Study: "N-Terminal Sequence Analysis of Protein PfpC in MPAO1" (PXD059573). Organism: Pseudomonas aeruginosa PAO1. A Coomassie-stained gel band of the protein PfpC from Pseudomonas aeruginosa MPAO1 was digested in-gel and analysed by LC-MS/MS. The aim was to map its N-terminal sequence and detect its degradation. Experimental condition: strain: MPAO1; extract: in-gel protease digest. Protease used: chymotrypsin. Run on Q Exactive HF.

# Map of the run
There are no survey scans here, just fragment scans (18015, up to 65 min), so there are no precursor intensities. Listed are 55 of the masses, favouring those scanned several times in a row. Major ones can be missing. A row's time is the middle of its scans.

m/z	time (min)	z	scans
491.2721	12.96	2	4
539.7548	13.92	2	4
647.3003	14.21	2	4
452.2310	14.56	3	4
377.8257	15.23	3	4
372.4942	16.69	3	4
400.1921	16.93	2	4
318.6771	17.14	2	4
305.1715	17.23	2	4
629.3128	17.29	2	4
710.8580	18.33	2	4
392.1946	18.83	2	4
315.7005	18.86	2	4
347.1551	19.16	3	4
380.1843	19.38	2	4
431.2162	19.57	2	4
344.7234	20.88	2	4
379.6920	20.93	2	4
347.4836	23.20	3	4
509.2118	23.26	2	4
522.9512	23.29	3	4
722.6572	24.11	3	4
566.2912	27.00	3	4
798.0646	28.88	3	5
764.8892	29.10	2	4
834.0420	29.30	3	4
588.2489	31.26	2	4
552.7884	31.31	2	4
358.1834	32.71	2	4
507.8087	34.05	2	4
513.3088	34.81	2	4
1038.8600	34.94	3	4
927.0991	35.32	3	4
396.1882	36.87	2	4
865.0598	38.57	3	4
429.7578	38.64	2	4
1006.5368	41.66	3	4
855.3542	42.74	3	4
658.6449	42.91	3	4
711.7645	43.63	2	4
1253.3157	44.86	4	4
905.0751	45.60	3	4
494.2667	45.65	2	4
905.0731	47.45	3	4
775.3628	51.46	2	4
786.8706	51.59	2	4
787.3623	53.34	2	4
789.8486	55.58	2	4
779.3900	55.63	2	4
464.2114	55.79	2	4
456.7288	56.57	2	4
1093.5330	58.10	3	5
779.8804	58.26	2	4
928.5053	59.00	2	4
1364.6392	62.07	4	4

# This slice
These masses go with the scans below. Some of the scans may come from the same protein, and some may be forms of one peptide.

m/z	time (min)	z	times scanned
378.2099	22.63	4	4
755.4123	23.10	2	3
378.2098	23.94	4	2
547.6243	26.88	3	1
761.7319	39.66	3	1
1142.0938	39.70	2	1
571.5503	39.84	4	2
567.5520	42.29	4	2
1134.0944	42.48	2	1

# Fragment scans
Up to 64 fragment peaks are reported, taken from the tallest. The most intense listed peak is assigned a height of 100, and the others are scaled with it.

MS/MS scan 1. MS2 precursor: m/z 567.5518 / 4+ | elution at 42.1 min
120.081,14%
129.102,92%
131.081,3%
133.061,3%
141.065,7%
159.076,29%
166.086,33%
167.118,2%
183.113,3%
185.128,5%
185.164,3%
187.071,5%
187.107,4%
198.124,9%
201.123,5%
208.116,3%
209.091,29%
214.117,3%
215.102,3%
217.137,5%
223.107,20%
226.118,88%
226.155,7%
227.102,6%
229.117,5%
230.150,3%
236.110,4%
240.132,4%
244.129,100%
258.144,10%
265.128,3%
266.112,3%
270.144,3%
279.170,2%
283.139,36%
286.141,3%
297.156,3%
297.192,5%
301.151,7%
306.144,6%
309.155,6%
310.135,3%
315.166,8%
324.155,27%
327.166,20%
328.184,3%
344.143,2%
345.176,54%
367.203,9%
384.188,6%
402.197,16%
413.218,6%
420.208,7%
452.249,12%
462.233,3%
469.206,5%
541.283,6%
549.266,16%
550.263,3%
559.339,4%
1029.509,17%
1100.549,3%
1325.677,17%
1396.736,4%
Candidate: ADLDVIMIAPKAPGHTVRSEF
Estimated probability: 85%
Not ruled out: anything else [15%]
Source protein: Ketol-acid reductoisomerase (NADP(+)) (ilvC, Q9HVA2)
Explained peaks: imm. F (120.081); a(2) (159.076); y(1) (166.086); b(2) (187.071); y(9) (1029.509); y(10) (1100.549); y(12) (1325.677); y(13) (1396.736)

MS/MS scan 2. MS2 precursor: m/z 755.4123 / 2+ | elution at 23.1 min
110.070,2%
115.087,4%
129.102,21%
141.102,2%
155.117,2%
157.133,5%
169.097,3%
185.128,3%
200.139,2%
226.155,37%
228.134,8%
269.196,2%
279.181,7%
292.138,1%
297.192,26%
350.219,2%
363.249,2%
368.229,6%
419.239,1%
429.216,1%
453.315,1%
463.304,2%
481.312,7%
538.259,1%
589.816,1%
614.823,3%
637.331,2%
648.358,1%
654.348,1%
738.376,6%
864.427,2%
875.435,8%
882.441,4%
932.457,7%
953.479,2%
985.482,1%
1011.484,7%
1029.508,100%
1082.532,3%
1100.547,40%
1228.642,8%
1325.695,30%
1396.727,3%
Against scan 1, this peptide measures about 757.37 Da lighter. Shared peaks include that scan's y(9), y(10), y(12) and y(13).
Candidate: IAPKAPGHTVRSEF
Estimated probability: 99%
Not ruled out: -
Source protein: Ketol-acid reductoisomerase (NADP(+)) (ilvC, Q9HVA2)
Explained peaks: imm. H (110.070); internal AP-CO (141.102); a(2) (157.133); internal AP (169.097); b(2) (185.128); internal KA (200.139); internal PK (226.155); internal PGH (292.138); internal APK (297.192); internal APKA (368.229); y(7)-H2O²⁺ (429.216); a(5) (453.315); b(5)-H2O (463.304); b(5) (481.312); y(4) (538.259); y(11)²⁺ (614.823); y(5) (637.331); internal PGHTVR (648.358); y(12)-H2O²⁺ (654.348); y(6) (738.376); y(7) (875.435); y(8) (932.457); y(9) (1029.508); y(10)-H2O (1082.532); y(10) (1100.547); y(11) (1228.642); y(12) (1325.695); y(13) (1396.727)

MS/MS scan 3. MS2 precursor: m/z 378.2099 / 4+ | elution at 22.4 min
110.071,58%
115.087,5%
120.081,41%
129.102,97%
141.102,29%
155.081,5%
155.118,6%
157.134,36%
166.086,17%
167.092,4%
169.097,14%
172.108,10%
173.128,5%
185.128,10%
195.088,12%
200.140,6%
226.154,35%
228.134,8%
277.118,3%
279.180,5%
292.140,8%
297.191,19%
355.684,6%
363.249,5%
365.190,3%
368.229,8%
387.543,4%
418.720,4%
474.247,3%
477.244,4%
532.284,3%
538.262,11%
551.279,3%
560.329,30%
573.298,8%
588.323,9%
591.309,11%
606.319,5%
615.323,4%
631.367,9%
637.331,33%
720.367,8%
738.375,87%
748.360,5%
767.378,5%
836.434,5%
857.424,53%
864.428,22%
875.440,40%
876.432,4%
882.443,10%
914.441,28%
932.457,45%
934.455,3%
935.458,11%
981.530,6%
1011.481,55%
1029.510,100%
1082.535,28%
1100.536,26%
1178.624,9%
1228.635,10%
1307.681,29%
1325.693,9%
Same neutral mass as scan 2, in a different charge state. The peaks in common include scan 2's y(5), y(6), y(7), y(8), y(9), y(10), y(11) and y(12).
Candidate: IAPKAPGHTVRSEF
Estimated probability: 99%
Not ruled out: -
Source protein: Ketol-acid reductoisomerase (NADP(+)) (ilvC, Q9HVA2)
Explained peaks: imm. H (110.071); imm. F (120.081); internal AP-CO (141.102); internal PG (155.081); a(2) (157.134); y(1) (166.086); internal GH-CO (167.092); internal AP (169.097); b(2) (185.128); internal GH (195.088); internal KA (200.140); internal PK (226.154); y(2)-H2O (277.118); internal PGH (292.140); internal APK (297.191); internal APKA (368.229); y(4) (538.262); internal PKAPGH (588.323); y(5) (637.331); y(6)-H2O (720.367); y(6) (738.375); y(7)-H2O (857.424); y(7) (875.440); y(8)-H2O (914.441); y(8) (932.457); y(9) (1029.510); y(10)-H2O (1082.535); y(10) (1100.536); y(11) (1228.635); y(12)-H2O (1307.681); y(12) (1325.693)

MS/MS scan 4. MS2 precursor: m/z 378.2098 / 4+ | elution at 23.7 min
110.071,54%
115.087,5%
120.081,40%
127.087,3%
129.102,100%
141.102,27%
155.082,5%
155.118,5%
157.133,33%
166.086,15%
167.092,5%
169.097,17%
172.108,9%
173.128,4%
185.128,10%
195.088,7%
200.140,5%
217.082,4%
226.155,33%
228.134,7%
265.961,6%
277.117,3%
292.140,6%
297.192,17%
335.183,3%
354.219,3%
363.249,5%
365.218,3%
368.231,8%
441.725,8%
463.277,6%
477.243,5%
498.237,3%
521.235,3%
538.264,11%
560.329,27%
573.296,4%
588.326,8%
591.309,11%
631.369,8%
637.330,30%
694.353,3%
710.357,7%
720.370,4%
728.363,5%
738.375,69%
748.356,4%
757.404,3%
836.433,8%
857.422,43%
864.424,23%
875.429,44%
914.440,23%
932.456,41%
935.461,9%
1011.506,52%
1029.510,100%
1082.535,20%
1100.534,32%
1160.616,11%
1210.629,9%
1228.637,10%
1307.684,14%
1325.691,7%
Same neutral mass as scan 2, at another charge. Recurring here: that scan's y(5), y(6), y(7), y(8), y(9), y(10), y(11) and y(12).
Candidate: IAPKAPGHTVRSEF
Estimated probability: 99%
Not ruled out: -
Source protein: Ketol-acid reductoisomerase (NADP(+)) (ilvC, Q9HVA2)
Explained peaks: imm. H (110.071); imm. F (120.081); internal PG-CO (127.087); internal AP-CO (141.102); internal PG (155.082); a(2) (157.133); y(1) (166.086); internal GH-CO (167.092); internal AP (169.097); b(2) (185.128); internal GH (195.088); internal KA (200.140); internal SE (217.082); internal PK (226.155); y(2)-H2O (277.117); internal PGH (292.140); internal APK (297.192); internal APKA (368.231); y(4)-NH3 (521.235); y(4) (538.264); internal PKAPGH (588.326); y(5) (637.330); y(6)-H2O (720.370); y(6) (738.375); y(7)-H2O (857.422); y(7) (875.429); y(8)-H2O (914.440); y(8) (932.456); y(9)-H2O (1011.506); y(9) (1029.510); y(10)-H2O (1082.535); y(10) (1100.534); y(11)-H2O (1210.629); y(11) (1228.637); y(12)-H2O (1307.684); y(12) (1325.691)

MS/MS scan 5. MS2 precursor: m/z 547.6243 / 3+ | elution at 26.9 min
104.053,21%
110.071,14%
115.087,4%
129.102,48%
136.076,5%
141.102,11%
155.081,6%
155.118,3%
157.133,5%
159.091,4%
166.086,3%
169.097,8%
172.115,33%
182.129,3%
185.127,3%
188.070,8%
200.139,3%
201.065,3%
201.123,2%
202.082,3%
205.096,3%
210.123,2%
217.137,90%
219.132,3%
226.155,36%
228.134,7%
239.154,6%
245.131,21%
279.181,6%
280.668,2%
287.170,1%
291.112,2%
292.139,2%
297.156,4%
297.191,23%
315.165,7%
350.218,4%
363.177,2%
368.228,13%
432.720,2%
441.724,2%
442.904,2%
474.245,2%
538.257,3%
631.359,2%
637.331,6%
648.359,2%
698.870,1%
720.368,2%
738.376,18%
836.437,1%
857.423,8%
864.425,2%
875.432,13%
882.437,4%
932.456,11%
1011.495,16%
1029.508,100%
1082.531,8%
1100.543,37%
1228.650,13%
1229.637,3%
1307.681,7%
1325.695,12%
Against scan 3, the neutral mass is about 131.04 Da heavier. The peaks in common include scan 3's y(5), y(6), y(7), y(8), y(9), y(10), y(11) and y(12).
Candidate: MIAPKAPGHTVRSEF
Estimated probability: 99%
Not ruled out: -
Source protein: Ketol-acid reductoisomerase (NADP(+)) (ilvC, Q9HVA2)
Explained peaks: imm. M (104.053); imm. H (110.071); internal AP-CO (141.102); internal PG (155.081); internal IA-CO (157.133); y(1) (166.086); internal AP (169.097); internal IA (185.127); internal KA (200.139); internal TV (201.123); a(2) (217.137); internal PK (226.155); b(2) (245.131); internal PGH (292.139); internal APK (297.191); internal APGH (363.177); internal APKA (368.228); y(4) (538.257); y(5) (637.331); internal PGHTVR (648.359); y(13)²⁺ (698.870); y(6)-H2O (720.368); y(6) (738.376); y(7)-H2O (857.423); y(7) (875.432); y(8) (932.456); y(9)-H2O (1011.495); y(9) (1029.508); y(10)-H2O (1082.531); y(10) (1100.543); y(11) (1228.650); y(12)-H2O (1307.681); y(12) (1325.695)

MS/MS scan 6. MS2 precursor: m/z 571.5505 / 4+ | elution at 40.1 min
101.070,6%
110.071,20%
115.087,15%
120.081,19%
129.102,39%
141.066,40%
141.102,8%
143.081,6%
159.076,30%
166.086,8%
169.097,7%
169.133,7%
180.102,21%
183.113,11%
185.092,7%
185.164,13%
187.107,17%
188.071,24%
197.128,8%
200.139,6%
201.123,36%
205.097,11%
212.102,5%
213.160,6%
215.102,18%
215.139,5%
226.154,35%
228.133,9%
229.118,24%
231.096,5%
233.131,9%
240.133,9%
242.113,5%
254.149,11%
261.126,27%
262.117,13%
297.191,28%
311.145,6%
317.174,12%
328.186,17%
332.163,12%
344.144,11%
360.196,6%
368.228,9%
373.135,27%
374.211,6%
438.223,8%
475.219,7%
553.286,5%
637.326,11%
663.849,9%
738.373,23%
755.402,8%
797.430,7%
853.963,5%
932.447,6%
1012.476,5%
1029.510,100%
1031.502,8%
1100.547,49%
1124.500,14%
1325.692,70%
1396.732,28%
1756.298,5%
Against scan 1, this peptide measures about 15.99 Da heavier. Shared peaks include scan 1's y(1), y(9), y(10), y(12) and y(13).
Candidate: ADLDVIM(+15.99)IAPKAPGHTVRSEF
Estimated probability: 99%
Not ruled out: -
Source protein: Ketol-acid reductoisomerase (NADP(+)) (ilvC, Q9HVA2)
Explained peaks: imm. H (110.071); imm. F (120.081); a(2) (159.076); y(1) (166.086); y(4)-NH3²⁺ (261.126); internal APK (297.191); internal LDV (328.186); internal M(+15.99)IA (332.163); internal DLD (344.144); internal VIM(+15.99) (360.196); internal APKA (368.228); internal IM(+15.99)I (374.211); y(7)²⁺ (438.223); internal DVIM(+15.99) (475.219); y(5) (637.326); y(6) (738.373); y(14)²⁺ (755.402); y(8) (932.447); y(9)-NH3 (1012.476); y(9) (1029.510); y(10) (1100.547); y(12) (1325.692); y(13) (1396.732)

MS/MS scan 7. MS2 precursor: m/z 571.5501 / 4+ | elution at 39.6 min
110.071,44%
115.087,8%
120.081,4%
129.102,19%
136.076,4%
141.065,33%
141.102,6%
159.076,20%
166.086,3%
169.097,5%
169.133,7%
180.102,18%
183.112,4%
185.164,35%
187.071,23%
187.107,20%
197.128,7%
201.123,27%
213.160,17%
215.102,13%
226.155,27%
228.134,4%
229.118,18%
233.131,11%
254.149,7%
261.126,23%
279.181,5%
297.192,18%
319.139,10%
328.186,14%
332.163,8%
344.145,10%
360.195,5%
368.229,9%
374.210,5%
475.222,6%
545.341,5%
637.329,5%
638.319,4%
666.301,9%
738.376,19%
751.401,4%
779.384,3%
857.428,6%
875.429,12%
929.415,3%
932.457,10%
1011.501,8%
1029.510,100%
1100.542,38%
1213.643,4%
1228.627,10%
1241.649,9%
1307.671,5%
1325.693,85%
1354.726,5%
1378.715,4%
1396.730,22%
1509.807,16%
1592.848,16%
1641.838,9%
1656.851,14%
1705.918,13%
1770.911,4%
Same precursor as scan 6 and at about the same time. Shared peaks include that scan's y(1), y(5), y(6), y(8), y(9), y(10), y(12) and y(13).
Candidate: ADLDVIM(+15.99)IAPKAPGHTVRSEF
Estimated probability: 99%
Not ruled out: -
Source protein: Ketol-acid reductoisomerase (NADP(+)) (ilvC, Q9HVA2)
Explained peaks: imm. H (110.071); imm. F (120.081); internal AP-CO (141.102); a(2) (159.076); y(1) (166.086); internal AP (169.097); internal TV-H2O (183.112); internal VI-CO (185.164); b(2) (187.071); internal DV-CO (187.107); internal TV (201.123); internal VI (213.160); internal DV (215.102); internal PK (226.155); internal DL (229.118); internal IM(+15.99)-CO (233.131); internal IM(+15.99) (261.126); internal APK (297.192); internal LDV (328.186); internal M(+15.99)IA (332.163); internal DLD (344.145); internal VIM(+15.99) (360.195); internal APKA (368.229); internal IM(+15.99)I (374.210); internal DVIM(+15.99) (475.222); y(5) (637.329); y(6) (738.376); y(7)-H2O (857.428); y(7) (875.429); y(8) (932.457); y(9)-H2O (1011.501); y(9) (1029.510); y(10) (1100.542); y(12)-H2O (1307.671); y(12) (1325.693); y(13)-H2O (1378.715); y(13) (1396.730); y(14) (1509.807); y(15)-CH4SO (1592.848); y(15) (1656.851)

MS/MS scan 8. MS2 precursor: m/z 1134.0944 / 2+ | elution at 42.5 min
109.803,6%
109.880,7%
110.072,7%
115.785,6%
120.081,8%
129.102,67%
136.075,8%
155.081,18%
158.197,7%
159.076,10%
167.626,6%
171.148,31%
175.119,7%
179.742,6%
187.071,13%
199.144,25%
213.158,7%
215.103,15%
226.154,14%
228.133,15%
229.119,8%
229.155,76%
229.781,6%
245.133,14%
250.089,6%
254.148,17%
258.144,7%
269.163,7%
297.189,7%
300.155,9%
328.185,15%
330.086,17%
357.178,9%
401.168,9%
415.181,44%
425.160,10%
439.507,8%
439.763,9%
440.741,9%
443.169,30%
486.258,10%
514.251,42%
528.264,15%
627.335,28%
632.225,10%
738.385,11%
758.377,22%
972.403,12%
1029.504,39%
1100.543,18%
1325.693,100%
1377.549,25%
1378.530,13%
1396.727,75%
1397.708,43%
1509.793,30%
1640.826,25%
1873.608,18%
Same neutral mass as scan 1, at another charge and at about the same time. The peaks in common include that scan's b(2), y(9), y(10), y(12) and y(13).
Candidate: ADLDVIMIAPKAPGHTVRSEF
Estimated probability: 99%
Not ruled out: -
Source protein: Ketol-acid reductoisomerase (NADP(+)) (ilvC, Q9HVA2)
Explained peaks: imm. H (110.072); imm. F (120.081); internal PG (155.081); a(2) (159.076); b(2) (187.071); internal VI (213.158); internal DV (215.103); internal PK (226.154); internal DL (229.119); internal IM (245.133); internal APK (297.189); b(3) (300.155); internal LDV (328.185); b(4) (415.181); a(5) (486.258); b(5) (514.251); b(6) (627.335); y(6) (738.385); b(7) (758.377); y(9) (1029.504); y(10) (1100.543); y(12) (1325.693); y(13) (1396.727); y(14) (1509.793)

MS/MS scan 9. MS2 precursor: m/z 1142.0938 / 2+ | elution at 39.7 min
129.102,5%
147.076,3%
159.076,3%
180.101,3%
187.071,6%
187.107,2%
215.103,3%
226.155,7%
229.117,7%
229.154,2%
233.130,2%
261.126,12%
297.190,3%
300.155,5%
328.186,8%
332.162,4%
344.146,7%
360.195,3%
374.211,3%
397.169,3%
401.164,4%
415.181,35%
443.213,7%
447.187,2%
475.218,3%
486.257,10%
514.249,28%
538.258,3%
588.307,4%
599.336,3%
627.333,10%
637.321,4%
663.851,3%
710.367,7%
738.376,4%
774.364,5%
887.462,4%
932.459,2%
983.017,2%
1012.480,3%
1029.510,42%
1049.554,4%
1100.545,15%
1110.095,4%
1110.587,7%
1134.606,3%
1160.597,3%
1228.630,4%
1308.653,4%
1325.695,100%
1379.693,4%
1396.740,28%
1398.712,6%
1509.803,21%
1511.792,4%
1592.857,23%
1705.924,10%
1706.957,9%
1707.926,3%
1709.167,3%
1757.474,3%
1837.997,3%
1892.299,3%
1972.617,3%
Same neutral mass as scan 6, at another charge and at about the same time. The peaks in common include scan 6's y(5), y(6), y(8), y(9), y(10), y(12) and y(13).
Candidate: ADLDVIM(+15.99)IAPKAPGHTVRSEF
Estimated probability: 99%
Not ruled out: -
Source protein: Ketol-acid reductoisomerase (NADP(+)) (ilvC, Q9HVA2)
Explained peaks: a(2) (159.076); b(2) (187.071); internal DV-CO (187.107); internal DV (215.103); internal PK (226.155); internal DL (229.117); internal IM(+15.99)-CO (233.130); internal IM(+15.99) (261.126); internal APK (297.190); b(3) (300.155); internal LDV (328.186); internal M(+15.99)IA (332.162); internal DLD (344.146); internal VIM(+15.99) (360.195); internal IM(+15.99)I (374.211); b(4)-H2O (397.169); b(4) (415.181); internal DLDV (443.213); internal DVIM(+15.99) (475.218); a(5) (486.257); b(5) (514.249); y(4) (538.258); a(6) (599.336); b(6) (627.333); y(5) (637.321); b(7)-CH4SO (710.367); y(6) (738.376); b(7) (774.364); b(8) (887.462); y(8) (932.459); y(9)-NH3 (1012.480); y(9) (1029.510); y(10) (1100.545); prec-CH4SO²⁺ (1110.095); y(11) (1228.630); y(12)-NH3 (1308.653); y(12) (1325.695); y(13)-NH3 (1379.693); y(13) (1396.740); y(14) (1509.803); y(15)-CH4SO (1592.857); y(16)-CH4SO (1705.924)

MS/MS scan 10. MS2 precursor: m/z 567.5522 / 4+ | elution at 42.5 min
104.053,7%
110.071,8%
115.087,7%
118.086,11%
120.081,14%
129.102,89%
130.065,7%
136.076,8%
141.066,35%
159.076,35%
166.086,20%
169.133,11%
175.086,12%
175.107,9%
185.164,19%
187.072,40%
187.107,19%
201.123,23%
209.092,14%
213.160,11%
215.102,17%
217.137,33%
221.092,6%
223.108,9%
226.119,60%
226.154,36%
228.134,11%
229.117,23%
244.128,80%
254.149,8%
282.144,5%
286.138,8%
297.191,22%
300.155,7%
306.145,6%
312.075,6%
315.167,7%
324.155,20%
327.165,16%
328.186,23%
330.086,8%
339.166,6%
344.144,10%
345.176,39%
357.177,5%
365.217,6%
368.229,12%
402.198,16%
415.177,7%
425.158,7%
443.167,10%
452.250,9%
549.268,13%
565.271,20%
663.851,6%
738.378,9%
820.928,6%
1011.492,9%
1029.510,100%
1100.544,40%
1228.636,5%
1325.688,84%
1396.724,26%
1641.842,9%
Same precursor as scan 1 and at about the same time. The peaks in common include that scan's b(2), y(1), y(9), y(10), y(12) and y(13).
Candidate: ADLDVIMIAPKAPGHTVRSEF
Estimated probability: 99%
Not ruled out: -
Source protein: Ketol-acid reductoisomerase (NADP(+)) (ilvC, Q9HVA2)
Explained peaks: imm. M (104.053); imm. H (110.071); imm. F (120.081); a(2) (159.076); y(1) (166.086); b(2) (187.072); internal APG (226.119); b(3)-H2O (282.144); internal APK (297.191); b(3) (300.155); internal LDV (328.186); internal DLD (344.144); internal APKA (368.229); b(4) (415.177); y(6) (738.378); y(15)²⁺ (820.928); y(9)-H2O (1011.492); y(9) (1029.510); y(10) (1100.544); y(11) (1228.636); y(12) (1325.688); y(13) (1396.724)

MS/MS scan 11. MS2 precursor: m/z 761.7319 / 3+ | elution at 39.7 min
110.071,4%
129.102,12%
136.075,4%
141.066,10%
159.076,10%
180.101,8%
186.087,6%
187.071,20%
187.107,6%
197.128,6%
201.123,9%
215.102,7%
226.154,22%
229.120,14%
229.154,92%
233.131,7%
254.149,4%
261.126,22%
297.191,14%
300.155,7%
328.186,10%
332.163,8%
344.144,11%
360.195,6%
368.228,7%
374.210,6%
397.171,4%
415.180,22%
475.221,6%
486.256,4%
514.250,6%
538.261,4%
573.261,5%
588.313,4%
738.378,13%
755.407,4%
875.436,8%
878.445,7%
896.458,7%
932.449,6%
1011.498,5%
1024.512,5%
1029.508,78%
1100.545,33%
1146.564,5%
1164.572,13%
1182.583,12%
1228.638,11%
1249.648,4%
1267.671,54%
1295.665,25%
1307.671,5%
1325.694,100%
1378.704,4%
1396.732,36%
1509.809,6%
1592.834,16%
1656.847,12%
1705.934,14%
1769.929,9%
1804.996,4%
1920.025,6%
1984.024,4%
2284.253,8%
The same neutral mass as scan 9, at another charge and at about the same time. The peaks in common include scan 9's y(6), y(8), y(9), y(10), y(11), y(12), y(13) and y(14).
Candidate: ADLDVIM(+15.99)IAPKAPGHTVRSEF
Estimated probability: 99%
Not ruled out: -
Source protein: Ketol-acid reductoisomerase (NADP(+)) (ilvC, Q9HVA2)
Explained peaks: imm. H (110.071); a(2) (159.076); b(2) (187.071); internal DV-CO (187.107); internal TV (201.123); internal DV (215.102); internal PK (226.154); internal DL (229.120); internal IM(+15.99)-CO (233.131); internal IM(+15.99) (261.126); internal APK (297.191); b(3) (300.155); internal LDV (328.186); internal M(+15.99)IA (332.163); internal DLD (344.144); internal VIM(+15.99) (360.195); internal APKA (368.228); internal IM(+15.99)I (374.210); b(4)-H2O (397.171); b(4) (415.180); internal DVIM(+15.99) (475.221); a(5) (486.256); b(5) (514.250); y(4) (538.261); y(6) (738.378); y(14)²⁺ (755.407); y(7) (875.436); y(8) (932.449); y(9)-H2O (1011.498); y(9) (1029.508); y(10) (1100.545); y(11) (1228.638); y(12)-H2O (1307.671); y(12) (1325.694); y(13) (1396.732); y(14) (1509.809); y(15) (1656.847); y(16)-CH4SO (1705.934); y(16) (1769.929); y(17)-CH4SO (1804.996); y(18)-CH4SO (1920.025); y(18) (1984.024)

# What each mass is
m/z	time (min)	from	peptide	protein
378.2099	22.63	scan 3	IAPKAPGHTVRSEF	ilvC
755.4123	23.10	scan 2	IAPKAPGHTVRSEF	ilvC
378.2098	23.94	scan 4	IAPKAPGHTVRSEF	ilvC
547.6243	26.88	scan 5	MIAPKAPGHTVRSEF	ilvC
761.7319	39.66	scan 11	ADLDVIM(+15.99)IAPKAPGHTVRSEF	ilvC
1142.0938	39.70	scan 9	ADLDVIM(+15.99)IAPKAPGHTVRSEF	ilvC
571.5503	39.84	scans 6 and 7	ADLDVIM(+15.99)IAPKAPGHTVRSEF	ilvC
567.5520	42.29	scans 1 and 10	ADLDVIMIAPKAPGHTVRSEF	ilvC
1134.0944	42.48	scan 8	ADLDVIMIAPKAPGHTVRSEF	ilvC

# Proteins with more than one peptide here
- Scans 1, 2, 3, 4, 5, 6, 7, 8, 9, 10 and 11: 3 peptides of Ketol-acid reductoisomerase (NADP(+)) (ilvC, Q9HVA2). These scans cover residues 120-140 of its 338 residues.